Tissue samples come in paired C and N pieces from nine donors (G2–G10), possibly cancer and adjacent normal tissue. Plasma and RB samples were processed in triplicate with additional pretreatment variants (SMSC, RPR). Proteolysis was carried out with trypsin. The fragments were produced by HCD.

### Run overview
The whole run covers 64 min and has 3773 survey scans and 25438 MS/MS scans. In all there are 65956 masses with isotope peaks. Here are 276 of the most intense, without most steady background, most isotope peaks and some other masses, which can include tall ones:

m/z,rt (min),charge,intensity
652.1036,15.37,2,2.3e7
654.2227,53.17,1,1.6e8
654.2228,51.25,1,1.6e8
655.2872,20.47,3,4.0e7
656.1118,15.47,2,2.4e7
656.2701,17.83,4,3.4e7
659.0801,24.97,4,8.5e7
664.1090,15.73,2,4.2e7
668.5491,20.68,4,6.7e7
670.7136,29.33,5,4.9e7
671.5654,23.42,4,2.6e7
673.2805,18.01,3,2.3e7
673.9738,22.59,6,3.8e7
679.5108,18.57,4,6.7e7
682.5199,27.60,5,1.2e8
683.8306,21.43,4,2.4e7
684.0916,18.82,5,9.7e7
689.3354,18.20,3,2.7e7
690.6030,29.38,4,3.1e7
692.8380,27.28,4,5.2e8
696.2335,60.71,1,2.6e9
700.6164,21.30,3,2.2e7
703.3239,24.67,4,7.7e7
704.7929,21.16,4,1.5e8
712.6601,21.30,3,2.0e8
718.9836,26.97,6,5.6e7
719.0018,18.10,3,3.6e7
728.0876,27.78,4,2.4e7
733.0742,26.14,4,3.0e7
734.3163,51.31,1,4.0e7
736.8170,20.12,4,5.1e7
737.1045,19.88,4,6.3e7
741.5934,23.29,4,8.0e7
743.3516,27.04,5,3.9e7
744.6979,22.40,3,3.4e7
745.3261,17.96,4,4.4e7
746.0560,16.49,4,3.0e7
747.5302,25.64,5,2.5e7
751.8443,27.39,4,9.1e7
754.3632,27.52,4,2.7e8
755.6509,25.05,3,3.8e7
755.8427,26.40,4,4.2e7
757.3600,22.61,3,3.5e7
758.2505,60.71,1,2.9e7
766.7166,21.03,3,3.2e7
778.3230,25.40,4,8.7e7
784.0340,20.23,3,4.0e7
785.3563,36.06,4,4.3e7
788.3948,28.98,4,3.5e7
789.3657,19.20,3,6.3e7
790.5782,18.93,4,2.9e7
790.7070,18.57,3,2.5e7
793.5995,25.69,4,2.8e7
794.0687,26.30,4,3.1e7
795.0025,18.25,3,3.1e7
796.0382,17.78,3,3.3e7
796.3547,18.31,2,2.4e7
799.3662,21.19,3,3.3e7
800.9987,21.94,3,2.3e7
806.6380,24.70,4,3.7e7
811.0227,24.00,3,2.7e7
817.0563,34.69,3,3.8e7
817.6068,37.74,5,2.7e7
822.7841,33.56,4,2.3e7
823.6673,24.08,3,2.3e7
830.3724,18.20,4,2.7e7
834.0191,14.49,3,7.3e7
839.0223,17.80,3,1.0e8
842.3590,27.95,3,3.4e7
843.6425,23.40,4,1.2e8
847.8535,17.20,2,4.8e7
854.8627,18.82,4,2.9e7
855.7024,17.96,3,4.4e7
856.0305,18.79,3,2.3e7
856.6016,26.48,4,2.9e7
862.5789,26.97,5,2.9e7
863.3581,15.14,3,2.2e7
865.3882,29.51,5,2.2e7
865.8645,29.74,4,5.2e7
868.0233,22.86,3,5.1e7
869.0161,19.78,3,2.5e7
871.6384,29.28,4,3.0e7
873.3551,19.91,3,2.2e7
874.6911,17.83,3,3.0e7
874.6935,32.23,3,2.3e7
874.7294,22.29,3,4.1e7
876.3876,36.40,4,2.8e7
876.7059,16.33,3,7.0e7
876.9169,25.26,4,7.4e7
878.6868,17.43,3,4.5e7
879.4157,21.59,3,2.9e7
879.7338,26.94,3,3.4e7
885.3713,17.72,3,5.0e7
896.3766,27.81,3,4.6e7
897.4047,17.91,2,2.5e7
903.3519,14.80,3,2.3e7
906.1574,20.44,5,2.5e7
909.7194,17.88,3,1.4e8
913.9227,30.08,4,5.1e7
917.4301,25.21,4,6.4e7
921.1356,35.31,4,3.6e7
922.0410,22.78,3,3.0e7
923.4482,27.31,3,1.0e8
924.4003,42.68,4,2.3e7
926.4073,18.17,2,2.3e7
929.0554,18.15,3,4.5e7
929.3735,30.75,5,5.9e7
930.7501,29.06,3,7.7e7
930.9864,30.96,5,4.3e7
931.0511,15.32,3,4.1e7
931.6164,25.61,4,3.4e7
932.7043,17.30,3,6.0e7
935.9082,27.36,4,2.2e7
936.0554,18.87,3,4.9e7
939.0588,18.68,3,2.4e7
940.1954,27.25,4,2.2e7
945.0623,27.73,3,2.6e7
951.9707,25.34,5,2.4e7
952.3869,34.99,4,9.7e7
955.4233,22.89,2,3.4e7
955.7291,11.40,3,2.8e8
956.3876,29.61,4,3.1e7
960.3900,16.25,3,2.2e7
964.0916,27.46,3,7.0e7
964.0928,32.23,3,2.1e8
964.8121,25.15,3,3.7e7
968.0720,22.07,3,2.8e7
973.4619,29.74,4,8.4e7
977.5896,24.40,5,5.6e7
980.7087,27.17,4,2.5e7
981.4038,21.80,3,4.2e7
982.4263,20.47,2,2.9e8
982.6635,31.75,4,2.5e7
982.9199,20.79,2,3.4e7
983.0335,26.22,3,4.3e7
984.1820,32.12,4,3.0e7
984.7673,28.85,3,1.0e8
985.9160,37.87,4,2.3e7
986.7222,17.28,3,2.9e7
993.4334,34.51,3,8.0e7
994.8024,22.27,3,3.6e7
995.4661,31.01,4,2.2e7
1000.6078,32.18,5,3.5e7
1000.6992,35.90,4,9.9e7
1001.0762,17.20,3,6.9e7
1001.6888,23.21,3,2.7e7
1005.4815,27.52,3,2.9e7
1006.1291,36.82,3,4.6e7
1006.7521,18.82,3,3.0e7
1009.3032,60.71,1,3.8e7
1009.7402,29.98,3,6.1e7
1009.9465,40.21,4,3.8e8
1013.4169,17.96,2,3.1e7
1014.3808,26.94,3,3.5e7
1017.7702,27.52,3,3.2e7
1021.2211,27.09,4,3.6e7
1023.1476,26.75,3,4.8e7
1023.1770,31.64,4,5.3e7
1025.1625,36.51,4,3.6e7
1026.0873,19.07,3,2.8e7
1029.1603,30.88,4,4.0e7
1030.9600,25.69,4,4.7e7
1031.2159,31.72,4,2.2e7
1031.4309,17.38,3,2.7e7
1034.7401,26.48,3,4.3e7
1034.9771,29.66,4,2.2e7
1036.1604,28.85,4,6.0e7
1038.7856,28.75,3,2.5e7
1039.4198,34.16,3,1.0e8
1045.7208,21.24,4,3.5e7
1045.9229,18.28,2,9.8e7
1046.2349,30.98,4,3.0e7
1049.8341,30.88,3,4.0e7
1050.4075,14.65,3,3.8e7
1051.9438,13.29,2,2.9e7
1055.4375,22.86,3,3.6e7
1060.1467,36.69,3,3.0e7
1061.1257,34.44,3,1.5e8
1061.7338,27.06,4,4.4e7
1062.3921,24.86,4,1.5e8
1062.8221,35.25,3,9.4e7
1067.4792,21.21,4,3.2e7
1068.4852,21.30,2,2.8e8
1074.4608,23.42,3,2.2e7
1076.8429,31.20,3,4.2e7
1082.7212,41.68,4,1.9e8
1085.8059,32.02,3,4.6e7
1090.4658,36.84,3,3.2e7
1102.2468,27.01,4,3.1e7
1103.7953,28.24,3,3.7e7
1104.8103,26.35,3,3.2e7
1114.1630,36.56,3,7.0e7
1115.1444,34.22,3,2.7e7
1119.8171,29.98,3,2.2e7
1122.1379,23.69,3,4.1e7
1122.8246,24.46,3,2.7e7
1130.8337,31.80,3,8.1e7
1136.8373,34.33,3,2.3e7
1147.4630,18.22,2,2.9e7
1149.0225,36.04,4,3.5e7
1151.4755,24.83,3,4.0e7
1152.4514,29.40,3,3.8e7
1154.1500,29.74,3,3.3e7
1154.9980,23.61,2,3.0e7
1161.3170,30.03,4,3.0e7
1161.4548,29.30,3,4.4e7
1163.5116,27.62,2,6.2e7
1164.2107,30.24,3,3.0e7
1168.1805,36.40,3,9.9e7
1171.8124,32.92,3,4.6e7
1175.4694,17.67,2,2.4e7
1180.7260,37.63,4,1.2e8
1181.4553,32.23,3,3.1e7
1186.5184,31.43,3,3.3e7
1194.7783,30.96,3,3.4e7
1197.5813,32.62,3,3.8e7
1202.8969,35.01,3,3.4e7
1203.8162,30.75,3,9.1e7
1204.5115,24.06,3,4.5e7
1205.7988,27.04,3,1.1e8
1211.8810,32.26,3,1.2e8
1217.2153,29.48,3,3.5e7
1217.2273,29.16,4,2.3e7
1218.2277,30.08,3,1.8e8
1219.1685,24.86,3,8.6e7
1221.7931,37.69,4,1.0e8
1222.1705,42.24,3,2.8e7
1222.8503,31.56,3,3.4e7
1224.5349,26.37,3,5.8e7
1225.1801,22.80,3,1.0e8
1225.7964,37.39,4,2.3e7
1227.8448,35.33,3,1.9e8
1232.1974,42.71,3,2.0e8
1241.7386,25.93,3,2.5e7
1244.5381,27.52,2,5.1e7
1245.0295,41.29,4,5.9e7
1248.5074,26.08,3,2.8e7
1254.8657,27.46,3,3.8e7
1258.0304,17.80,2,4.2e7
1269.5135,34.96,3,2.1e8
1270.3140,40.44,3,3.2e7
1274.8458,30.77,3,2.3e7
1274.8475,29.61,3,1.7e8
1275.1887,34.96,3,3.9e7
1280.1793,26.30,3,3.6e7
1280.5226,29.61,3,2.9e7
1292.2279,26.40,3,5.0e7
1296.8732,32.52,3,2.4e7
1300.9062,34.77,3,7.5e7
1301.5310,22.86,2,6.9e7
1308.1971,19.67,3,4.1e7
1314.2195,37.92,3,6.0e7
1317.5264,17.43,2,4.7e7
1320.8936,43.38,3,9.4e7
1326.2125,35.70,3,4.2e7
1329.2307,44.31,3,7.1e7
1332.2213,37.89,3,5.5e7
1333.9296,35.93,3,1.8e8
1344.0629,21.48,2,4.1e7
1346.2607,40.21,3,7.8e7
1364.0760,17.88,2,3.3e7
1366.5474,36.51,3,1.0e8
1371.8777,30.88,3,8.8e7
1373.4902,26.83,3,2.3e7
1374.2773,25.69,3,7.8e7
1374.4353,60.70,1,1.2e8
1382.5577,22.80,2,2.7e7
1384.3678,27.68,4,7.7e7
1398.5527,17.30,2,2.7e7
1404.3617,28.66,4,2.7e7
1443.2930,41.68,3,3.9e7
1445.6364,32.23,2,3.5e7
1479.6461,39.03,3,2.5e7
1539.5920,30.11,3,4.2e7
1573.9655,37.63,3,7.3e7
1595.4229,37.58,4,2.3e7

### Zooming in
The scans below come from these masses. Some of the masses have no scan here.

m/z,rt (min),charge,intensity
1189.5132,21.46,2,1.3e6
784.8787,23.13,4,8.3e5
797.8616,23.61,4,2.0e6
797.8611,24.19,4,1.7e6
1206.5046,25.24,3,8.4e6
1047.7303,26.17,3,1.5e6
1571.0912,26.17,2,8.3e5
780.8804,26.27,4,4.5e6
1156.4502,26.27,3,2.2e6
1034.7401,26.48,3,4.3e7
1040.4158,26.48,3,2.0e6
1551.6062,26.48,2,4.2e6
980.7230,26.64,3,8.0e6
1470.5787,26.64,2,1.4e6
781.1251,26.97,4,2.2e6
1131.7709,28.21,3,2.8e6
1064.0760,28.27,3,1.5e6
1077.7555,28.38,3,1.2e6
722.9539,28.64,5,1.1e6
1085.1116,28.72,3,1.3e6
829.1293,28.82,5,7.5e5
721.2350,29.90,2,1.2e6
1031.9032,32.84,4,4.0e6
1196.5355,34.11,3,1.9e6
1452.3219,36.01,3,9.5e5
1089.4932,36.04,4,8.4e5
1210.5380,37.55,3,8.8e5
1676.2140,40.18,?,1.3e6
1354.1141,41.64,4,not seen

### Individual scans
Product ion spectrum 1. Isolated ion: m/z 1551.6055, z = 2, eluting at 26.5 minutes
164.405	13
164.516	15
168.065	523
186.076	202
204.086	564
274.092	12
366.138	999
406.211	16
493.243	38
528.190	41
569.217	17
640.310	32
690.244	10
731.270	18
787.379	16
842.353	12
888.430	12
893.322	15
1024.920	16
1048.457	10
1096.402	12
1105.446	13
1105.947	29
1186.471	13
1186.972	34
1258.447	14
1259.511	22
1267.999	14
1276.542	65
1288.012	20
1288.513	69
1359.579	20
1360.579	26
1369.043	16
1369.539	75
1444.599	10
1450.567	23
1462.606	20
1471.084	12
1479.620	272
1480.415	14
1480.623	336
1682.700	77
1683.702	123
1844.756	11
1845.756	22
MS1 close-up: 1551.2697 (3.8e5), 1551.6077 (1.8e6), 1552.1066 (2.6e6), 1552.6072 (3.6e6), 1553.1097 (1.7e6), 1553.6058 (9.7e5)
ID: NNC[+57.0215]TFFSC[+57.0215]VK plus an N-glycan of composition HexNAc5Hex5 (+1825.661 Da), site not determined [90%]
Matched peaks: 168.065 -> HexNAc-2H2O; 186.076 -> HexNAc-H2O; 204.086 -> HexNAc; 366.138 -> HexHexNAc; 406.211 -> y3; 493.243 -> y4; 528.190 -> Hex2HexNAc; 640.310 -> y5; 787.379 -> y6; 888.430 -> y7; 1048.457 -> y8; 1276.542 -> Y0; 1479.620 -> Y1; 1480.623 -> Y1 13C; 1682.700 -> Y2; 1683.702 -> Y2 13C; 1844.756 -> Y3; 1845.756 -> Y3 13C

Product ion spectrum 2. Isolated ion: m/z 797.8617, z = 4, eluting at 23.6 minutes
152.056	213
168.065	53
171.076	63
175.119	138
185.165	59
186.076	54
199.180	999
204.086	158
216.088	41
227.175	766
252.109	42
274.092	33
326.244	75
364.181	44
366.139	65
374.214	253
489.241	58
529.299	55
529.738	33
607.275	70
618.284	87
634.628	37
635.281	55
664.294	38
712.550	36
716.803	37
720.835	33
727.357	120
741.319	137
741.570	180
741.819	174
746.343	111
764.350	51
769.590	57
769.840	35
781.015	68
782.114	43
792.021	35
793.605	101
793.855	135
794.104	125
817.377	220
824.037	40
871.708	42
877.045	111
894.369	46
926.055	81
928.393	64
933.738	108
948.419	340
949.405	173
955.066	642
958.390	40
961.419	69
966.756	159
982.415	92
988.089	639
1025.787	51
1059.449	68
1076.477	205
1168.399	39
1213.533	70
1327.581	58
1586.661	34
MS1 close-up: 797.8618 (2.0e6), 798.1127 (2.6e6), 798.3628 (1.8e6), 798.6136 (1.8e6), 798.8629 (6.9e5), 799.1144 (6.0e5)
ID: LLVSM[+15.9949]C[+57.0215]QGNRDENQSINHQMAQEDAQR [99%]
Matched peaks: 175.119 -> y1; 199.180 -> a2; 227.175 -> b2; 252.109 -> NH internal; 326.244 -> b3; 374.214 -> y3; 489.241 -> y4; 529.738 -> y9-H2O(2+); 607.275 -> y10(2+); 618.284 -> y5; 664.294 -> y11(2+); 720.835 -> y12(2+); 741.319 -> y25(4+); 741.570 -> y25(4+) 13C; 741.819 -> y25(4+) 13C2; 746.343 -> y6; 764.350 -> y13(2+); 769.590 -> y26(4+); 769.840 -> y26(4+) 13C; 781.015 -> y20(3+); 793.605 -> precursor-NH3(4+); 793.855 -> precursor-NH3(4+) 13C; 794.104 -> precursor-NH3(4+) 13C2; 817.377 -> y7; 877.045 -> y22(3+); 926.055 -> y23(3+); 948.419 -> y8; 955.066 -> y24(3+); 988.089 -> y25(3+); 1025.787 -> y26(3+); 1059.449 -> y9-NH3; 1076.477 -> y9; 1213.533 -> y10; 1327.581 -> y11

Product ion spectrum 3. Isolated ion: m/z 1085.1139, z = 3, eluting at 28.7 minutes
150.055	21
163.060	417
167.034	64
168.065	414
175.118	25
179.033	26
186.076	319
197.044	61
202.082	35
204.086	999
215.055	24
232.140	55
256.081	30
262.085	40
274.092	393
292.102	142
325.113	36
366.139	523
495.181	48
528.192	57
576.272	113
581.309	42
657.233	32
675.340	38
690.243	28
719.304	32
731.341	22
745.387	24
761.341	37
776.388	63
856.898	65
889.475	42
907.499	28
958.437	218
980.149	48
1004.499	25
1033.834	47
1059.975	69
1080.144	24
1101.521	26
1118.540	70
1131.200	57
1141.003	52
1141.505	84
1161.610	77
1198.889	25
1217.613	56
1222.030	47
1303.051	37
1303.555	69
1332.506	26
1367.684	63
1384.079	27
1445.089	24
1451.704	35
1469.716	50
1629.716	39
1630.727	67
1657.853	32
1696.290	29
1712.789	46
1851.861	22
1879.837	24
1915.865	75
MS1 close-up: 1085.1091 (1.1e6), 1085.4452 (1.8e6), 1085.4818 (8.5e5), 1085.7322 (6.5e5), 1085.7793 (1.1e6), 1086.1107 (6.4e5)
ID: NM[+15.9949]SFVNDLTVTQDGR carrying about 1541 Da of N-glycan of unsettled composition [90%]
Matched peaks: 168.065 -> HexNAc-2H2O; 175.118 -> y1; 186.076 -> HexNAc-H2O; 204.086 -> HexNAc; 232.140 -> y2; 262.085 -> b2; 366.139 -> HexHexNAc; 528.192 -> Hex2HexNAc; 576.272 -> y5; 675.340 -> y6; 776.388 -> y7; 856.898 -> Y0(2+); 889.475 -> y8; 958.437 -> Y1(2+); 1004.499 -> y9; 1059.975 -> Y2(2+); 1101.521 -> y10-NH3; 1118.540 -> y10; 1141.003 -> Y3(2+); 1141.505 -> Y3(2+) 13C; 1217.613 -> y11; 1222.030 -> Y4(2+); 1303.051 -> Y5(2+); 1303.555 -> Y5(2+) 13C; 1451.704 -> y13; 1712.789 -> Y0; 1915.865 -> Y1

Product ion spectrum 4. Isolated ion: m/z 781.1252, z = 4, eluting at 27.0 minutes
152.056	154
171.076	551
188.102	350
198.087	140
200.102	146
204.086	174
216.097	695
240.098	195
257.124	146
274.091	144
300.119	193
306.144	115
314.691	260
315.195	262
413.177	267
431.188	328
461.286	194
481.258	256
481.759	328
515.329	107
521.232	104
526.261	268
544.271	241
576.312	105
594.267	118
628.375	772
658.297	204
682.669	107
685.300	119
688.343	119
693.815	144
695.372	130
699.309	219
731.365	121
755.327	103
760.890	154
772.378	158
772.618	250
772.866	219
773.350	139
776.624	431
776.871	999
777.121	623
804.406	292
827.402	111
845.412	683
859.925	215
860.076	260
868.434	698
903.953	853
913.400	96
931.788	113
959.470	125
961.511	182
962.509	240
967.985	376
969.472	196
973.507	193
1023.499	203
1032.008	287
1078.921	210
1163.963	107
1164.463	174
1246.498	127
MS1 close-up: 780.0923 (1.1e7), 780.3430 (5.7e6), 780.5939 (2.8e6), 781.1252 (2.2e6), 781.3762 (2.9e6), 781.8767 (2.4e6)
ID: NTNTINN[+0.9840]GTQQQAQSMTTTIKPGDDWKK [90%]; NTNTIN[+0.9840]NGTQQQAQSMTTTIKPGDDWKK [10%]
These differ only in where the modification sits.
Matched peaks for the first candidate: 188.102 -> a2; 198.087 -> b2-H2O; 200.102 -> QA internal; 216.097 -> b2; 257.124 -> QQ internal; 413.177 -> b4-H2O; 431.188 -> b4; 461.286 -> y3; 526.261 -> b5-H2O; 544.271 -> b5; 576.312 -> y4; 688.343 -> y18(3+); 695.372 -> y12(2+); 699.309 -> PGDDWK internal; 755.327 -> b7-H2O; 760.890 -> y13(2+); 776.624 -> precursor-H2O(4+); 776.871 -> precursor-NH3(4+); 777.121 -> precursor-NH3(4+) 13C; 804.406 -> y14(2+); 827.402 -> y7-H2O; 845.412 -> y7; 859.925 -> y15-NH3(2+); 860.076 -> y23(3+); 868.434 -> y15(2+); 903.953 -> y16(2+); 913.400 -> b9-H2O; 959.470 -> y17-NH3(2+); 967.985 -> y17(2+); 969.472 -> y26(3+); 973.507 -> y8; 1023.499 -> y18-NH3(2+); 1032.008 -> y18(2+)

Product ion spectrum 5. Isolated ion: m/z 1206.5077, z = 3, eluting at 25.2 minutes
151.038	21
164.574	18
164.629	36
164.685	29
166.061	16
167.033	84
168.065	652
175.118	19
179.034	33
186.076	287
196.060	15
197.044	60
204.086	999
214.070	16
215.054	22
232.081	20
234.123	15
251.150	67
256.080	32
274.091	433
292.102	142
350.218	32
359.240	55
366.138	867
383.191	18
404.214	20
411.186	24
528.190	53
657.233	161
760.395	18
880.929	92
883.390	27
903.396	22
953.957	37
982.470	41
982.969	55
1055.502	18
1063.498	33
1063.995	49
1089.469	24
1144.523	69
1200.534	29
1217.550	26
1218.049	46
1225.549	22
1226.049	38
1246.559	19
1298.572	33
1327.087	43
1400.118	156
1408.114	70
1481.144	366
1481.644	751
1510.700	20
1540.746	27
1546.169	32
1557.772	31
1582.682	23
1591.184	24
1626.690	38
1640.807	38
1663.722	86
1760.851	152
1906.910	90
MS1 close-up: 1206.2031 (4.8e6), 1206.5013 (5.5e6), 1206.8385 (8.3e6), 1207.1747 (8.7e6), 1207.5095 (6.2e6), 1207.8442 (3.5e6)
ID: LHVGNYN[+2059.7349]GTAGDALR [90%]
Matched peaks: 168.065 -> HexNAc-2H2O; 175.118 -> y1; 186.076 -> HexNAc-H2O; 204.086 -> HexNAc; 251.150 -> b2; 274.091 -> NeuAc-H2O; 292.102 -> NeuAc; 350.218 -> b3; 359.240 -> y3; 366.138 -> HexHexNAc; 528.190 -> Hex2HexNAc; 657.233 -> HexHexNAcNeuAc; 760.395 -> y8; 880.929 -> Y1(2+); 953.957 -> Y1+Fuc(2+); 982.470 -> Y2(2+); 982.969 -> Y2(2+) 13C; 1055.502 -> Y2+Fuc(2+); 1063.498 -> Y3(2+); 1063.995 -> Y3(2+) 13C; 1144.523 -> Y4(2+); 1225.549 -> Y5(2+); 1226.049 -> Y5(2+) 13C; 1557.772 -> Y0; 1760.851 -> Y1; 1906.910 -> Y1+Fuc

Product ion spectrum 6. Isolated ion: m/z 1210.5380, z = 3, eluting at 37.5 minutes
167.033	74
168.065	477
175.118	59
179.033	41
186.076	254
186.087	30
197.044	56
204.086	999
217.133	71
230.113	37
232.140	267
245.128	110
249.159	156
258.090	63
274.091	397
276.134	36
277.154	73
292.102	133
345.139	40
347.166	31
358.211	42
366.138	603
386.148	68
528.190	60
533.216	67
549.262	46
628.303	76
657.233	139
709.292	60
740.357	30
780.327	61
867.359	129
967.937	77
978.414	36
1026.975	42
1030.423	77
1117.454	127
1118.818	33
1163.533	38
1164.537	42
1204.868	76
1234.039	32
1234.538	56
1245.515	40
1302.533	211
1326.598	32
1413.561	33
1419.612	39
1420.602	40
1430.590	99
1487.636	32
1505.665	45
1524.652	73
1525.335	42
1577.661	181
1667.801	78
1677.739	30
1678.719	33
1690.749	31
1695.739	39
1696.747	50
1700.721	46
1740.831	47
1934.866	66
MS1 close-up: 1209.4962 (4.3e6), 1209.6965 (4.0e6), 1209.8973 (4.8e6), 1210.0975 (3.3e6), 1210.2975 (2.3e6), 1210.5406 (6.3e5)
ID: LYTQDGNADGKPC[+57.0215]QFPFIFQGQSYSAC[+57.0215]TTDGR [99%]
Matched peaks: 175.118 -> y1; 232.140 -> y2; 249.159 -> a2; 277.154 -> b2; 345.139 -> TQD internal; 347.166 -> y3; 358.211 -> PFI internal; 386.148 -> PC[+57.0215]Q internal; 533.216 -> PC[+57.0215]QF internal; 549.262 -> y5; 709.292 -> y6; 780.327 -> y7; 867.359 -> y8; 967.937 -> y17(2+); 978.414 -> b9; 1026.975 -> b18(2+); 1030.423 -> y9; 1117.454 -> y10; 1163.533 -> b11; 1164.537 -> b20(2+); 1204.868 -> precursor-NH3(3+); 1234.039 -> y21(2+); 1234.538 -> y21(2+) 13C; 1245.515 -> y11; 1302.533 -> y12; 1326.598 -> y23(2+); 1413.561 -> y13-NH3; 1420.602 -> b13; 1430.590 -> y13; 1577.661 -> y14; 1677.739 -> b15-H2O; 1678.719 -> b15-NH3; 1690.749 -> y15; 1695.739 -> b15; 1696.747 -> b15 13C; 1934.866 -> y17

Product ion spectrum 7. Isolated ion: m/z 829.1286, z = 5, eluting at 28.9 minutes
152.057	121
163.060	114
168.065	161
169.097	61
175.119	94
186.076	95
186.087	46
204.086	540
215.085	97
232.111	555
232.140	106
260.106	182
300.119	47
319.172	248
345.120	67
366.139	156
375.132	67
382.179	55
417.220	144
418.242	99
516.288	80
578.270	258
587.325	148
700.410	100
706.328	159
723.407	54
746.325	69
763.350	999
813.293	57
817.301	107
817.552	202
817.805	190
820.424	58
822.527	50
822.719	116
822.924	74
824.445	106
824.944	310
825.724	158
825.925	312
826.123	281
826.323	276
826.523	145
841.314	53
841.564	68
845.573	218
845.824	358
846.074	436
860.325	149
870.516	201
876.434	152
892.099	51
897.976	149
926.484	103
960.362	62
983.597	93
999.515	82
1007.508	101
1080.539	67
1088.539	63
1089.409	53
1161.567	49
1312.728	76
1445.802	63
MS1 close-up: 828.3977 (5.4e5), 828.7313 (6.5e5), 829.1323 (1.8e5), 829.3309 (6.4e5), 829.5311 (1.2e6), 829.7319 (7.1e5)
ID: C[+57.0215]VDGQC[+57.0215]IC[+57.0215]HEGFTGLDC[+57.0215]GQHSC[+57.0215]PSDC[+57.0215]NNLGQC[+57.0215]VSGR [90%]
Matched peaks: 175.119 -> y1; 232.111 -> a2; 232.140 -> y2; 260.106 -> b2; 300.119 -> PSD internal; 319.172 -> y3; 345.120 -> SC[+57.0215]P internal; 375.132 -> b3; 382.179 -> y7(2+); 418.242 -> y4; 578.270 -> y5; 706.328 -> y6; 746.325 -> y7-NH3; 763.350 -> y7; 825.724 -> precursor-NH3(5+); 825.925 -> precursor-NH3(5+) 13C; 826.123 -> precursor-NH3(5+) 13C2; 826.323 -> precursor-NH3(5+) 13C3; 860.325 -> b22(3+); 876.434 -> y8; 1089.409 -> b28(3+)

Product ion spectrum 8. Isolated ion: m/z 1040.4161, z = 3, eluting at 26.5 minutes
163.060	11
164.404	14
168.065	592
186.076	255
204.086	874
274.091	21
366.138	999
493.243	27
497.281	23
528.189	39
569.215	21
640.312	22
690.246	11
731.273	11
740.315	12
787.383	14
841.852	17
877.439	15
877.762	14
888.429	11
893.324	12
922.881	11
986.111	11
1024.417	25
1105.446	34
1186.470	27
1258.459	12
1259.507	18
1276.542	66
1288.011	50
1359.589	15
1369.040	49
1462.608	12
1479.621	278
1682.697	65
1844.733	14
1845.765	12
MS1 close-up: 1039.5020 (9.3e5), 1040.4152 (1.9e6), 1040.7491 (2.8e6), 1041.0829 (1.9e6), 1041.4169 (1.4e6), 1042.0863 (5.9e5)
ID: NNC[+57.0215]TFFSC[+57.0215]VK carrying about 1841 Da of N-glycan of unsettled composition, taking the precursor as the M+2 isotope peak [90%]
Matched peaks: 168.065 -> HexNAc-2H2O; 186.076 -> HexNAc-H2O; 204.086 -> HexNAc; 274.091 -> NeuAc-H2O; 366.138 -> HexHexNAc; 493.243 -> y4; 528.189 -> Hex2HexNAc; 640.312 -> y5; 740.315 -> Y1(2+); 787.383 -> y6; 841.852 -> Y2(2+); 888.429 -> y7; 922.881 -> Y3(2+); 1276.542 -> Y0; 1479.621 -> Y1; 1682.697 -> Y2; 1844.733 -> Y3

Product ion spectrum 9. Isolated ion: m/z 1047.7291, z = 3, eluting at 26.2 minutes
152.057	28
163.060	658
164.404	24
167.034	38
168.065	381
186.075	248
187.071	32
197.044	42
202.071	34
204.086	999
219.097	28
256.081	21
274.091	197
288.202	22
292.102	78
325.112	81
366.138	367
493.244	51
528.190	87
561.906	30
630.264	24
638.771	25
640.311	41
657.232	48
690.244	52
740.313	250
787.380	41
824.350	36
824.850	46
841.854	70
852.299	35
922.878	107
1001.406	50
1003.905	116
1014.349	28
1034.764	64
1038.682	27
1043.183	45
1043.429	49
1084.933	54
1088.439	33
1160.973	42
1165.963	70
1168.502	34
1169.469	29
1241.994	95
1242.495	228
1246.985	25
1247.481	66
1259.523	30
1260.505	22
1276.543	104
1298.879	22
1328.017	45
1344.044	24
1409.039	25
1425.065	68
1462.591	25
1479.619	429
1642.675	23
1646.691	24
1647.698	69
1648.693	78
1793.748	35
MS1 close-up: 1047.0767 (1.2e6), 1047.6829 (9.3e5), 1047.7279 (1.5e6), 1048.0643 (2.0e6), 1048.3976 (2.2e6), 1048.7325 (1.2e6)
ID: NNC[+57.0215]TFFSC[+57.0215]VK with an N-glycan of about 1865 Da, composition not settled [90%]
Matched peaks: 168.065 -> HexNAc-2H2O; 186.075 -> HexNAc-H2O; 204.086 -> HexNAc; 366.138 -> HexHexNAc; 493.244 -> y4; 528.190 -> Hex2HexNAc; 638.771 -> Y0(2+); 640.311 -> y5; 740.313 -> Y1(2+); 787.380 -> y6; 841.854 -> Y2(2+); 922.878 -> Y3(2+); 1003.905 -> Y4(2+); 1014.349 -> b8-NH3; 1084.933 -> Y5(2+); 1276.543 -> Y0; 1479.619 -> Y1

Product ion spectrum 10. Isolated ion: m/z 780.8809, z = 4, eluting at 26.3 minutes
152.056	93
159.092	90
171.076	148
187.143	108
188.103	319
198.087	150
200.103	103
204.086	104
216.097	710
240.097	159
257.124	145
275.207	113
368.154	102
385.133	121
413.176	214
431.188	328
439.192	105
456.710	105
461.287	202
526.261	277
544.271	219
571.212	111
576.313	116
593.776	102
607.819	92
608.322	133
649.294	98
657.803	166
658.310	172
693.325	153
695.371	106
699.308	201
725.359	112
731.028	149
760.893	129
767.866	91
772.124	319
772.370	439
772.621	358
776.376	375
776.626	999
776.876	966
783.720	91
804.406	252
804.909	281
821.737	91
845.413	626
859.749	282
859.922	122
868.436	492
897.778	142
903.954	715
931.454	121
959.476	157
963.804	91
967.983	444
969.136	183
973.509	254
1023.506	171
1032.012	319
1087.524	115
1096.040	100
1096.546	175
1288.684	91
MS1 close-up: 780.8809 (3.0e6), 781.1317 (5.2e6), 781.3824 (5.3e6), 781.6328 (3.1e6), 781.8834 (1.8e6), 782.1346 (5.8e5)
Compared with scan 4, the neutral mass is about 0.98 Da lighter. Recurring here: that scan's y8, y12(2+), y13(2+), y14(2+), y15(2+), y16(2+), y17(2+) and y18(2+). Moved by the same mass, divided by the ion's charge: that scan's y23(3+) to 859.749, y26(3+) to 969.136.
ID: NTNTINNGTQQQAQSMTTTIKPGDDWKK [99%]
Matched peaks: 159.092 -> W immonium; 188.103 -> a2; 198.087 -> b2-H2O; 200.103 -> QA internal; 216.097 -> b2; 257.124 -> QQ internal; 275.207 -> y2; 385.133 -> PGDD internal; 413.176 -> b4-H2O; 431.188 -> b4; 461.287 -> y3; 526.261 -> b5-H2O; 544.271 -> b5; 571.212 -> PGDDW internal; 576.313 -> y4; 658.310 -> b6; 695.371 -> y12(2+); 699.308 -> PGDDWK internal; 731.028 -> y19(3+); 760.893 -> y13(2+); 776.376 -> precursor-H2O(4+); 776.626 -> precursor-NH3(4+); 776.876 -> precursor-NH3(4+) 13C; 783.720 -> y21(3+); 804.406 -> y14(2+); 804.909 -> y14(2+) 13C; 821.737 -> y22(3+); 845.413 -> y7; 859.749 -> y23(3+); 859.922 -> y15-NH3(2+); 868.436 -> y15(2+); 903.954 -> y16(2+); 959.476 -> y17-NH3(2+); 967.983 -> y17(2+); 969.136 -> y26(3+); 973.509 -> y8; 1023.506 -> y18-NH3(2+); 1032.012 -> y18(2+); 1087.524 -> y19-NH3(2+); 1096.040 -> y19(2+); 1096.546 -> y19(2+) 13C; 1288.684 -> y11

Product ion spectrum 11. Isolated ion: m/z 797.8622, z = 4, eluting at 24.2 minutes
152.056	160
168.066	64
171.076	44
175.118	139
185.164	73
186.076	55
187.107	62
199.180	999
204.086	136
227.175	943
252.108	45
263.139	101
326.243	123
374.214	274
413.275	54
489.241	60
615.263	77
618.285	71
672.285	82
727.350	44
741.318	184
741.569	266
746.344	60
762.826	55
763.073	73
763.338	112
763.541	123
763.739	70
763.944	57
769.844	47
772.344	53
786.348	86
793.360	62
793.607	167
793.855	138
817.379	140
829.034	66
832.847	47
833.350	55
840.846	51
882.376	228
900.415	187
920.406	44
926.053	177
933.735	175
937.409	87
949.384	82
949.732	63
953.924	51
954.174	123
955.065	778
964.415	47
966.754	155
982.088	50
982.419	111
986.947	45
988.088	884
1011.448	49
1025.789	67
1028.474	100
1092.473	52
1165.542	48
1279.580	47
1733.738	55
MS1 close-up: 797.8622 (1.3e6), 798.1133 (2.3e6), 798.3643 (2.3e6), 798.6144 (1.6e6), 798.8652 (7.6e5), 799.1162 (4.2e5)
Same precursor as scan 2. A modification may sit on another residue here, which would move the fragments between the two sites. Recurring here: scan 2's y5, y6, y7, y23(3+), y24(3+), y25(3+), y25(4+) and y26(3+).
ID: LLVSMC[+57.0215]QGNRDENQSINHQM[+15.9949]AQEDAQR [99%]
Matched peaks: 175.118 -> y1; 187.107 -> VS internal; 199.180 -> a2; 227.175 -> b2; 252.108 -> NH internal; 326.243 -> b3; 374.214 -> y3; 413.275 -> b4; 489.241 -> y4; 615.263 -> y10(2+); 618.285 -> y5; 672.285 -> y11(2+); 741.318 -> y25(4+); 741.569 -> y25(4+) 13C; 746.344 -> y6; 763.338 -> y13-H2O(2+); 772.344 -> y13(2+); 786.348 -> y20(3+); 793.360 -> precursor-H2O(4+); 793.607 -> precursor-NH3(4+); 793.855 -> precursor-NH3(4+) 13C; 817.379 -> y7; 829.034 -> y21(3+); 882.376 -> y22(3+); 900.415 -> y8-CH4SO; 926.053 -> y23(3+); 955.065 -> y24(3+); 964.415 -> y8; 988.088 -> y25(3+); 1025.789 -> y26(3+); 1028.474 -> y9-CH4SO; 1092.473 -> y9; 1279.580 -> y11-CH4SO

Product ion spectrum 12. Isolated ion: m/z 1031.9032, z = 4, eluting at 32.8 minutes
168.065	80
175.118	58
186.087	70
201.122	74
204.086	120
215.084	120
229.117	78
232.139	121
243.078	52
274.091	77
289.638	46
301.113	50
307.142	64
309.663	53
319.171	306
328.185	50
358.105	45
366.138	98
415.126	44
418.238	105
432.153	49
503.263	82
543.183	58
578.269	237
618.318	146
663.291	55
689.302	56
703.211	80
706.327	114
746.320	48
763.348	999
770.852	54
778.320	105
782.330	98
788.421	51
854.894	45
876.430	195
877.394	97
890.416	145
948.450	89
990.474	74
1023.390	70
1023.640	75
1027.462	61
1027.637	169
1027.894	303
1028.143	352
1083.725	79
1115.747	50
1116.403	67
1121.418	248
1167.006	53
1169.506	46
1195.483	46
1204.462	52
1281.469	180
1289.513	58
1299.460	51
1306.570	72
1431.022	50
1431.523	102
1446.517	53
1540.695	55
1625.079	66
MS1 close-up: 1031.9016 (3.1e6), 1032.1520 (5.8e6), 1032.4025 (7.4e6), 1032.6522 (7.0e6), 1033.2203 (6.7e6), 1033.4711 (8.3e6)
Relative to scan 7, the neutral mass is about 17.02 Da lighter. Recurring here: scan 7's y1, y2, y3, y4, y5, y6, y7 and y8. Shifted by that mass, divided by the ion's charge: that scan's b2 to 243.078, b3 to 358.105, b28(3+) to 1083.725.
ID: C[+39.9949]VDGQC[+57.0215]IC[+57.0215]HEGFTGLDC[+57.0215]GQHSC[+57.0215]PSDC[+57.0215]NNLGQC[+57.0215]VSGR [75%]; something else [25%]
Matched peaks: 175.118 -> y1; 186.087 -> GQ internal; 201.122 -> LD-CO internal; 215.084 -> a2; 229.117 -> LD internal; 232.139 -> y2; 243.078 -> b2; 289.638 -> y5(2+); 301.113 -> DGQ internal; 319.171 -> y3; 358.105 -> b3; 415.126 -> b4; 418.238 -> y4; 432.153 -> SC[+57.0215]PS internal; 543.183 -> b5; 578.269 -> y5; 689.302 -> y6-NH3; 703.211 -> b6; 706.327 -> y6; 746.320 -> y7-NH3; 763.348 -> y7; 782.330 -> y14(2+); 876.430 -> y8; 990.474 -> y9; 1027.637 -> precursor-NH3(4+); 1027.894 -> precursor-NH3(4+) 13C; 1028.143 -> precursor-NH3(4+) 13C2; 1083.725 -> b28(3+); 1121.418 -> b29(3+); 1204.462 -> y21(2+); 1281.469 -> b22(2+); 1289.513 -> y23(2+); 1299.460 -> b11; 1431.022 -> b25(2+); 1431.523 -> b25(2+) 13C; 1446.517 -> b12; 1625.079 -> b28(2+)

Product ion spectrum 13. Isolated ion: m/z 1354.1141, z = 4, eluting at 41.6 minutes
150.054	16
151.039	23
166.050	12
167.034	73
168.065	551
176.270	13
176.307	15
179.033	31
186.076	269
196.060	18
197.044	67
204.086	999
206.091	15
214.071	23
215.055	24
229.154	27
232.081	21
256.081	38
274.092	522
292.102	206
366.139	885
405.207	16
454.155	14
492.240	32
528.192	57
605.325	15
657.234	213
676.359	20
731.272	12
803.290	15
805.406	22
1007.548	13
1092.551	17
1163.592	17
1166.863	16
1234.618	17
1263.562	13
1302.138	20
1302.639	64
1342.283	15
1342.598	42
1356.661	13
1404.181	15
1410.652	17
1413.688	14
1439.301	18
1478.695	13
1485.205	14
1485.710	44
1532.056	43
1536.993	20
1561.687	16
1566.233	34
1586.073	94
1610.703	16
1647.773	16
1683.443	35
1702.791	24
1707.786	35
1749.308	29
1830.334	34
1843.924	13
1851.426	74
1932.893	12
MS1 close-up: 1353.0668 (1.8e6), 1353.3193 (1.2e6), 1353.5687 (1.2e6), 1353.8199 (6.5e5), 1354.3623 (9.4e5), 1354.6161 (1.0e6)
ID: no confident match

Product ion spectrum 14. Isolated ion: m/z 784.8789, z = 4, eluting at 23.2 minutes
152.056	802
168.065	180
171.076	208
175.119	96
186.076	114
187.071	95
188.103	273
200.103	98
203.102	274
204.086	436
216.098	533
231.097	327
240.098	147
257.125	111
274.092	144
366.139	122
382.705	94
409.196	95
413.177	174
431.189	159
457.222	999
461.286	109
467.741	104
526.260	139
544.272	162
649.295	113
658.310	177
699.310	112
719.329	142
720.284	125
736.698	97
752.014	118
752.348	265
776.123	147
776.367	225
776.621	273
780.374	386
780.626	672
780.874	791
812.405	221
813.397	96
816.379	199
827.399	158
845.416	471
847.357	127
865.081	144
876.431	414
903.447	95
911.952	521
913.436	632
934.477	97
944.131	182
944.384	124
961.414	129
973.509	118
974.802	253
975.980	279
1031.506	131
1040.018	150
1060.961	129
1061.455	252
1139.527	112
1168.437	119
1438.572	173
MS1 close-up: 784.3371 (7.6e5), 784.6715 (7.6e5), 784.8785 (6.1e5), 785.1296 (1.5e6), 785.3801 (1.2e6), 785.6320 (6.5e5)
Relative to scan 10, the neutral mass is about 15.99 Da heavier. The peaks in common include that scan's b2, b4, b5, b6, y3, y7 and y8. Shifted by that mass, divided by the ion's charge: that scan's y14(2+) to 812.405, y15(2+) to 876.431, y16(2+) to 911.952, y17(2+) to 975.980, y18(2+) to 1040.018.
ID: NTNTINNGTQQQAQSM[+15.9949]TTTIKPGDDWKK [90%]
Matched peaks: 188.103 -> a2; 216.098 -> b2; 413.177 -> b4-H2O; 431.189 -> b4; 461.286 -> y3; 526.260 -> b5-H2O; 544.272 -> b5; 658.310 -> b6; 699.310 -> PGDDWK internal; 780.374 -> precursor-H2O(4+); 780.626 -> precursor-NH3(4+); 780.874 -> precursor-NH3(4+) 13C; 812.405 -> y14(2+); 827.399 -> y7-H2O; 845.416 -> y7; 865.081 -> y23(3+); 876.431 -> y15(2+); 903.447 -> y16-NH3(2+); 911.952 -> y16(2+); 973.509 -> y8; 975.980 -> y17(2+); 1031.506 -> y18-NH3(2+); 1040.018 -> y18(2+)

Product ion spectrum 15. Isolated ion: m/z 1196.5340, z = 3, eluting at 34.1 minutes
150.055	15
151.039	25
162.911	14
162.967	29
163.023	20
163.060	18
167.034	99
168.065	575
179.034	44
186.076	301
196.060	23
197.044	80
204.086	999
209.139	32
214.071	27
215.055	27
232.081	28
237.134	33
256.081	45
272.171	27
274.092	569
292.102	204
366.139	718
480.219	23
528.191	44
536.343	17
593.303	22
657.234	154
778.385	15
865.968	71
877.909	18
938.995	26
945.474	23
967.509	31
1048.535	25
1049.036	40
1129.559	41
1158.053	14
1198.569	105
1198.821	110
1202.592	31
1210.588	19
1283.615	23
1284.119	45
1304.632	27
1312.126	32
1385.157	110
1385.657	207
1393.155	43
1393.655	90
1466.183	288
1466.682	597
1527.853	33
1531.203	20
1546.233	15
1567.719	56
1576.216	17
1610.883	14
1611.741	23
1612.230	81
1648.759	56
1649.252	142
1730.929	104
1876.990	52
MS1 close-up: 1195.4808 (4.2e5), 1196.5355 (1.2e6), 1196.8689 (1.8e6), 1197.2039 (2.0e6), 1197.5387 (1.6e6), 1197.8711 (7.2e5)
ID: HVNEIN[+2059.7349]ATIYLLK [90%]
Matched peaks: 168.065 -> HexNAc-2H2O; 186.076 -> HexNAc-H2O; 204.086 -> HexNAc; 209.139 -> a2; 237.134 -> b2; 274.092 -> NeuAc-H2O; 292.102 -> NeuAc; 366.139 -> HexHexNAc; 480.219 -> b4; 528.191 -> Hex2HexNAc; 536.343 -> y4; 593.303 -> b5; 657.234 -> HexHexNAcNeuAc; 778.385 -> b7; 865.968 -> Y1(2+); 938.995 -> Y1+Fuc(2+); 967.509 -> Y2(2+); 1048.535 -> Y3(2+); 1049.036 -> Y3(2+) 13C; 1129.559 -> Y4(2+); 1210.588 -> Y5(2+); 1527.853 -> Y0; 1730.929 -> Y1; 1876.990 -> Y1+Fuc

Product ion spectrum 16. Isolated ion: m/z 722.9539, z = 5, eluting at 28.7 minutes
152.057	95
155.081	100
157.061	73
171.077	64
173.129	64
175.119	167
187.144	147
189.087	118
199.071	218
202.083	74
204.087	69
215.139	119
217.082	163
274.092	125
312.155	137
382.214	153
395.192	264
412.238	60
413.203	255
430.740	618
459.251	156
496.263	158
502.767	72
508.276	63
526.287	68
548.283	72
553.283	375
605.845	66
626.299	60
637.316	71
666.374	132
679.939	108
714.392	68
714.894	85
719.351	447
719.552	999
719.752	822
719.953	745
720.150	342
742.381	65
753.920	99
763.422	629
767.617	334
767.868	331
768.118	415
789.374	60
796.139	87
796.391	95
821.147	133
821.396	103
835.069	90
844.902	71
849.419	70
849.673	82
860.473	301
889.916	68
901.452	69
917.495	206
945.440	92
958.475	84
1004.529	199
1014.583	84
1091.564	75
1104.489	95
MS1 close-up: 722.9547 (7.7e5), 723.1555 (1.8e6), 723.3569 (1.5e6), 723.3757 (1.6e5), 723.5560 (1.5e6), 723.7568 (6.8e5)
ID: ESLTLPSHSLEHLGPPHGGGGGGGSNSSSGPPLGPSHR [90%]
Matched peaks: 155.081 -> GP internal; 175.119 -> y1; 187.144 -> LT-CO internal; 189.087 -> a2; 199.071 -> b2-H2O; 202.083 -> SN internal; 215.139 -> LT internal; 217.082 -> b2; 312.155 -> b3-H2O; 382.214 -> y7(2+); 413.203 -> b4-H2O; 430.740 -> y8(2+); 459.251 -> y9(2+); 496.263 -> y4; 502.767 -> y10(2+); 526.287 -> b5-H2O; 553.283 -> y5; 666.374 -> y6; 719.351 -> precursor-H2O(5+); 719.552 -> precursor-NH3(5+); 719.752 -> precursor-NH3(5+) 13C; 719.953 -> precursor-NH3(5+) 13C2; 720.150 -> precursor-NH3(5+) 13C3; 742.381 -> b14-H2O(2+); 763.422 -> y7; 860.473 -> y8; 889.916 -> y21(2+); 917.495 -> y9; 1004.529 -> y10; 1091.564 -> y11

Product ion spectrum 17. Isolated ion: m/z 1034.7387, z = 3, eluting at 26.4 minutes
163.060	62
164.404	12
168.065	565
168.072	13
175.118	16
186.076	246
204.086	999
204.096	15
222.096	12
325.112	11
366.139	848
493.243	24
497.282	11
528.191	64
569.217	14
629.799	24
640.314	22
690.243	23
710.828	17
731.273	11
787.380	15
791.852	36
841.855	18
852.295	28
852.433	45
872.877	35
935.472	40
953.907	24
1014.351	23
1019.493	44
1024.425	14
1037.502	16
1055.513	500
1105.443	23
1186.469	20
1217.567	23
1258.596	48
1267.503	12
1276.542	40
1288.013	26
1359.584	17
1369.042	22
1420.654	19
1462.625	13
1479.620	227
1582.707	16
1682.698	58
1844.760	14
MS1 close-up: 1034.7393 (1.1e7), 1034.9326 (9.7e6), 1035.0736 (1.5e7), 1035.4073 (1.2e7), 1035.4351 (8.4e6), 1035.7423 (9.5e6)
ID: NNC[+57.0215]TFFSC[+57.0215]VK with an N-glycan of composition HexNAc5Hex5 (+1825.661 Da) (unlocalised) [90%]
Matched peaks: 168.065 -> HexNAc-2H2O; 186.076 -> HexNAc-H2O; 204.086 -> HexNAc; 366.139 -> HexHexNAc; 493.243 -> y4; 528.191 -> Hex2HexNAc; 640.314 -> y5; 787.380 -> y6; 841.855 -> Y2(2+); 1014.351 -> b8-NH3; 1276.542 -> Y0; 1479.620 -> Y1; 1682.698 -> Y2; 1844.760 -> Y3

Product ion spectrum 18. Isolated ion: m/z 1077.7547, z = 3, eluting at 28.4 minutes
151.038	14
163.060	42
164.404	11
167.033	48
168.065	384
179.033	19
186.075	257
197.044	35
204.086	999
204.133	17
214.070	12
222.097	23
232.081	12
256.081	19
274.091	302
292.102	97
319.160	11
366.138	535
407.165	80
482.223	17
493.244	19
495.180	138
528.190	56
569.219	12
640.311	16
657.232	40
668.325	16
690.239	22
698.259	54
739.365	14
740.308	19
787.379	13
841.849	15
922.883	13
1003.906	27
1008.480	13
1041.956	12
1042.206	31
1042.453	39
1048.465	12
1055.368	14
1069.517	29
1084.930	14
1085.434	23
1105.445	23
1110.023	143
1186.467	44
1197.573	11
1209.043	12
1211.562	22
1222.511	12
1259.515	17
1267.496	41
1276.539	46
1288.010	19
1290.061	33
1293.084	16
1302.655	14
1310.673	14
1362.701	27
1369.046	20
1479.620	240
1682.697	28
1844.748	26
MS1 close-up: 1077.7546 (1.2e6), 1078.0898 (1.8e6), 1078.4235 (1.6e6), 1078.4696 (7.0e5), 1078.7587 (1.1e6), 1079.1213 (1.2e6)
ID: NNC[+57.0215]TFFSC[+57.0215]VK, carrying an N-glycan of composition HexNAc5Hex4NeuAc1 (+1954.704 Da) at an undetermined site [90%]
Matched peaks: 168.065 -> HexNAc-2H2O; 186.075 -> HexNAc-H2O; 204.086 -> HexNAc; 274.091 -> NeuAc-H2O; 292.102 -> NeuAc; 366.138 -> HexHexNAc; 493.244 -> y4; 528.190 -> Hex2HexNAc; 640.311 -> y5; 657.232 -> HexHexNAcNeuAc; 740.308 -> Y1(2+); 787.379 -> y6; 841.849 -> Y2(2+); 922.883 -> Y3(2+); 1003.906 -> Y4(2+); 1048.465 -> y8; 1084.930 -> Y5(2+); 1085.434 -> Y5(2+) 13C; 1276.539 -> Y0; 1479.620 -> Y1; 1682.697 -> Y2; 1844.748 -> Y3

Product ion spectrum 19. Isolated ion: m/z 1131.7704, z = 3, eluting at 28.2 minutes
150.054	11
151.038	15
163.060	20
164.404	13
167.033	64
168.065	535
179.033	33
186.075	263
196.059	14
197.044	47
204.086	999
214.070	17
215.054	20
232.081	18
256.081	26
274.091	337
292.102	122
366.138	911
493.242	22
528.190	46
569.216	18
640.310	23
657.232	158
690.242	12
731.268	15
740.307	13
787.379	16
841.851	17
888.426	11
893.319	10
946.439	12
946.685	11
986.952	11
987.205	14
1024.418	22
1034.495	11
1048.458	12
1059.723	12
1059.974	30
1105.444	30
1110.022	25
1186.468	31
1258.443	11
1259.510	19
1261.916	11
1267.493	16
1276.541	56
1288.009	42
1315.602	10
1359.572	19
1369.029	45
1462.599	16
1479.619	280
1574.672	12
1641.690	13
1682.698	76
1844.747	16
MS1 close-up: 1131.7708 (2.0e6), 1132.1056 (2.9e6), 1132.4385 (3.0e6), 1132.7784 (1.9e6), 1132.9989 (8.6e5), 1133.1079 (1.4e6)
ID: NNC[+57.0215]TFFSC[+57.0215]VK plus an N-glycan of composition HexNAc5Hex5NeuAc1 (+2116.756 Da), site not determined [90%]
Matched peaks: 168.065 -> HexNAc-2H2O; 186.075 -> HexNAc-H2O; 204.086 -> HexNAc; 274.091 -> NeuAc-H2O; 292.102 -> NeuAc; 366.138 -> HexHexNAc; 493.242 -> y4; 528.190 -> Hex2HexNAc; 640.310 -> y5; 657.232 -> HexHexNAcNeuAc; 740.307 -> Y1(2+); 787.379 -> y6; 841.851 -> Y2(2+); 888.426 -> y7; 1048.458 -> y8; 1276.541 -> Y0; 1479.619 -> Y1; 1682.698 -> Y2; 1844.747 -> Y3

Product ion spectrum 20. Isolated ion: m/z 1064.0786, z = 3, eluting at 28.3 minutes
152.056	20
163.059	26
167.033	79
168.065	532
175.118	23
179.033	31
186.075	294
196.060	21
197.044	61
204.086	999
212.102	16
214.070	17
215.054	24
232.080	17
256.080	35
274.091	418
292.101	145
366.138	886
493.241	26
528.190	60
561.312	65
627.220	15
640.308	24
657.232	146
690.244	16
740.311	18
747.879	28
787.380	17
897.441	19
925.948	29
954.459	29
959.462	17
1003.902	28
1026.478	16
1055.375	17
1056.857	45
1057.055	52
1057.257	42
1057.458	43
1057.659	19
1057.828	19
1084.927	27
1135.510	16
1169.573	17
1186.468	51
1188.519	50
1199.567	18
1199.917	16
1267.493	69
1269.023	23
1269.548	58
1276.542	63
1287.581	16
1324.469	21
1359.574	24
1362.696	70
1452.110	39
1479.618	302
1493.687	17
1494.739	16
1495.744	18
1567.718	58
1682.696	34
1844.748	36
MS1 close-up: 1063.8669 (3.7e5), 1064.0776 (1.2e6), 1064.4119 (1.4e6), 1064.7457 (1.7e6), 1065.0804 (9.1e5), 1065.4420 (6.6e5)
ID: NNC[+57.0215]TFFSC[+57.0215]VK with an N-glycan of composition HexNAc4Hex5NeuAc1 (+1913.677 Da) (unlocalised) [90%]
Matched peaks: 168.065 -> HexNAc-2H2O; 186.075 -> HexNAc-H2O; 204.086 -> HexNAc; 274.091 -> NeuAc-H2O; 292.101 -> NeuAc; 366.138 -> HexHexNAc; 493.241 -> y4; 528.190 -> Hex2HexNAc; 640.308 -> y5; 657.232 -> HexHexNAcNeuAc; 740.311 -> Y1(2+); 787.380 -> y6; 1003.902 -> Y4(2+); 1084.927 -> Y5(2+); 1276.542 -> Y0; 1479.618 -> Y1; 1682.696 -> Y2; 1844.748 -> Y3

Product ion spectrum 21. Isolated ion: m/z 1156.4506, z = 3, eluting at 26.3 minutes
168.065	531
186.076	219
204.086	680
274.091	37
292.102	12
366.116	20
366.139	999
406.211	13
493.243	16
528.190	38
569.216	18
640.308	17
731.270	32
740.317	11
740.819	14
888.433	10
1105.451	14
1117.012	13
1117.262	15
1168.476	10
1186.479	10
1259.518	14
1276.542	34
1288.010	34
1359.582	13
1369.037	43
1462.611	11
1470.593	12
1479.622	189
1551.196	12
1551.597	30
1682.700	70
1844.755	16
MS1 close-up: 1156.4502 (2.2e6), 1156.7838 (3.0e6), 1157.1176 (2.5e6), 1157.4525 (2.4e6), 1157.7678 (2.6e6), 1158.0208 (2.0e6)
ID: NNC[+57.0215]TFFSC[+57.0215]VK with an N-glycan of about 2191 Da, composition not settled [90%]
Matched peaks: 168.065 -> HexNAc-2H2O; 186.076 -> HexNAc-H2O; 204.086 -> HexNAc; 366.139 -> HexHexNAc; 406.211 -> y3; 493.243 -> y4; 528.190 -> Hex2HexNAc; 640.308 -> y5; 740.317 -> Y1(2+); 740.819 -> Y1(2+) 13C; 888.433 -> y7; 1276.542 -> Y0; 1479.622 -> Y1; 1682.700 -> Y2; 1844.755 -> Y3

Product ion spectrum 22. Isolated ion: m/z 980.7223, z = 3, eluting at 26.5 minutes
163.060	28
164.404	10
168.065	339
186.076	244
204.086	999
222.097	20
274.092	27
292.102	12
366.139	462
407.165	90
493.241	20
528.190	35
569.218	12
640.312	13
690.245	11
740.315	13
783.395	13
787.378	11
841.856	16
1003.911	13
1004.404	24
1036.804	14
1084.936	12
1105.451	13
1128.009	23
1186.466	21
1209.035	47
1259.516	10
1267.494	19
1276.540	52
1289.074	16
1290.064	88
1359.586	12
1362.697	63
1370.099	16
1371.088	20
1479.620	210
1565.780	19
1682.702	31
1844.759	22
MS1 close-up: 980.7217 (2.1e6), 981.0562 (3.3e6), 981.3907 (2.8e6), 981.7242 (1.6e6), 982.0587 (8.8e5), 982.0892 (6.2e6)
ID: NNC[+57.0215]TFFSC[+57.0215]VK with an N-glycan of about 1664 Da, composition not settled [90%]
Matched peaks: 168.065 -> HexNAc-2H2O; 186.076 -> HexNAc-H2O; 204.086 -> HexNAc; 366.139 -> HexHexNAc; 493.241 -> y4; 528.190 -> Hex2HexNAc; 640.312 -> y5; 740.315 -> Y1(2+); 787.378 -> y6; 841.856 -> Y2(2+); 1003.911 -> Y4(2+); 1004.404 -> Y4(2+) 13C; 1084.936 -> Y5(2+); 1276.540 -> Y0; 1479.620 -> Y1; 1682.702 -> Y2; 1844.759 -> Y3

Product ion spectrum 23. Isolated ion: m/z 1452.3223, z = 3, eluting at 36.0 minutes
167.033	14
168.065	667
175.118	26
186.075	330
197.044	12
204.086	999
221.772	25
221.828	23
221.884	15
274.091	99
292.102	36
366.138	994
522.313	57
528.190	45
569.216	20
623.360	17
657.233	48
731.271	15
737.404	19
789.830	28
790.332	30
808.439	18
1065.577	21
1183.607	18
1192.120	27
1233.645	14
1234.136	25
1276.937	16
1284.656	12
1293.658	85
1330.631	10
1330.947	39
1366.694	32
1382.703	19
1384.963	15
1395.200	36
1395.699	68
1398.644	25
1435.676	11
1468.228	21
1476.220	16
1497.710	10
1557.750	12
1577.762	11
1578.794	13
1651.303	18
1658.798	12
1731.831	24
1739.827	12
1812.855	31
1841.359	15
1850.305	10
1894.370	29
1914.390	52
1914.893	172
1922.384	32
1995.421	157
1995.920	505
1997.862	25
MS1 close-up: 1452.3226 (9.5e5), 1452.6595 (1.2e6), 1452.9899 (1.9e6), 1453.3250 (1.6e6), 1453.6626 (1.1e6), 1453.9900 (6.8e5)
ID: LGLSFNSISAVDNGSLANTPHLR plus an N-glycan near 1972 Da; its composition is open [90%]
Matched peaks: 168.065 -> HexNAc-2H2O; 175.118 -> y1; 186.075 -> HexNAc-H2O; 204.086 -> HexNAc; 366.138 -> HexHexNAc; 522.313 -> y4; 528.190 -> Hex2HexNAc; 623.360 -> y5; 737.404 -> y6; 808.439 -> y7; 1065.577 -> y10; 1192.120 -> Y0(2+); 1293.658 -> Y1(2+); 1366.694 -> Y1+Fuc(2+); 1395.200 -> Y2(2+); 1395.699 -> Y2(2+) 13C; 1468.228 -> Y2+Fuc(2+); 1476.220 -> Y3(2+)

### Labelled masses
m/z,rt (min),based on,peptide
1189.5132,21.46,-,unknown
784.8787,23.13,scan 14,NTNTINNGTQQQAQSM[+15.9949]TTTIKPGDDWKK
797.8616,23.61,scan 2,LLVSM[+15.9949]C[+57.0215]QGNRDENQSINHQMAQEDAQR
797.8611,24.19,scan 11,LLVSMC[+57.0215]QGNRDENQSINHQM[+15.9949]AQEDAQR
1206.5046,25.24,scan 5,LHVGNYN[+2059.7349]GTAGDALR
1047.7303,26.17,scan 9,"NNC[+57.0215]TFFSC[+57.0215]VK with an N-glycan of about 1865 Da, composition not settled"
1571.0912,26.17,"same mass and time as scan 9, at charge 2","NNC[+57.0215]TFFSC[+57.0215]VK with an N-glycan of about 1865 Da, composition not settled"
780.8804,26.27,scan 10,NTNTINNGTQQQAQSMTTTIKPGDDWKK
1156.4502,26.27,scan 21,NNC[+57.0215]TFFSC[+57.0215]VK plus an N-glycan near 2191 Da; its composition is open
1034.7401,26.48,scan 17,NNC[+57.0215]TFFSC[+57.0215]VK with an N-glycan of composition HexNAc5Hex5 (+1825.661 Da) (unlocalised)
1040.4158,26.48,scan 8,"NNC[+57.0215]TFFSC[+57.0215]VK with an N-glycan of about 1841 Da, composition not settled, taking the precursor as the M+2 isotope peak"
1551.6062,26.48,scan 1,"NNC[+57.0215]TFFSC[+57.0215]VK, carrying an N-glycan of composition HexNAc5Hex5 (+1825.661 Da) at an undetermined site"
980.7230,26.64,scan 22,NNC[+57.0215]TFFSC[+57.0215]VK carrying about 1664 Da of N-glycan of unsettled composition
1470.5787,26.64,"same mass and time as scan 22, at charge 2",NNC[+57.0215]TFFSC[+57.0215]VK carrying about 1664 Da of N-glycan of unsettled composition
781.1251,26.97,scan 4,NTNTINN[+0.9840]GTQQQAQSMTTTIKPGDDWKK (site uncertain)
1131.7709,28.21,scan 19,"NNC[+57.0215]TFFSC[+57.0215]VK plus an N-glycan of composition HexNAc5Hex5NeuAc1 (+2116.756 Da), site not determined"
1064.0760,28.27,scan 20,"NNC[+57.0215]TFFSC[+57.0215]VK and an N-glycan of composition HexNAc4Hex5NeuAc1 (+1913.677 Da), position not fixed by the fragments"
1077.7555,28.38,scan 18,NNC[+57.0215]TFFSC[+57.0215]VK with an N-glycan of composition HexNAc5Hex4NeuAc1 (+1954.704 Da); the site is not settled
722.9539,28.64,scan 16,ESLTLPSHSLEHLGPPHGGGGGGGSNSSSGPPLGPSHR
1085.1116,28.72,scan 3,"NM[+15.9949]SFVNDLTVTQDGR with an N-glycan of about 1541 Da, composition not settled"
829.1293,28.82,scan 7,C[+57.0215]VDGQC[+57.0215]IC[+57.0215]HEGFTGLDC[+57.0215]GQHSC[+57.0215]PSDC[+57.0215]NNLGQC[+57.0215]VSGR
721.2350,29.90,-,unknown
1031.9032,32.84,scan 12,C[+39.9949]VDGQC[+57.0215]IC[+57.0215]HEGFTGLDC[+57.0215]GQHSC[+57.0215]PSDC[+57.0215]NNLGQC[+57.0215]VSGR (uncertain)
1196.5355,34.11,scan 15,HVNEIN[+2059.7349]ATIYLLK
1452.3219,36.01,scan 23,"LGLSFNSISAVDNGSLANTPHLR, glycosylated (about 1972 Da of glycan, composition uncertain)"
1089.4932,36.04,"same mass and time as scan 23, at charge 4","LGLSFNSISAVDNGSLANTPHLR with an N-glycan of about 1972 Da, composition not settled"
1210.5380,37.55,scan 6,LYTQDGNADGKPC[+57.0215]QFPFIFQGQSYSAC[+57.0215]TTDGR
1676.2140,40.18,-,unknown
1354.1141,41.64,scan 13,unknown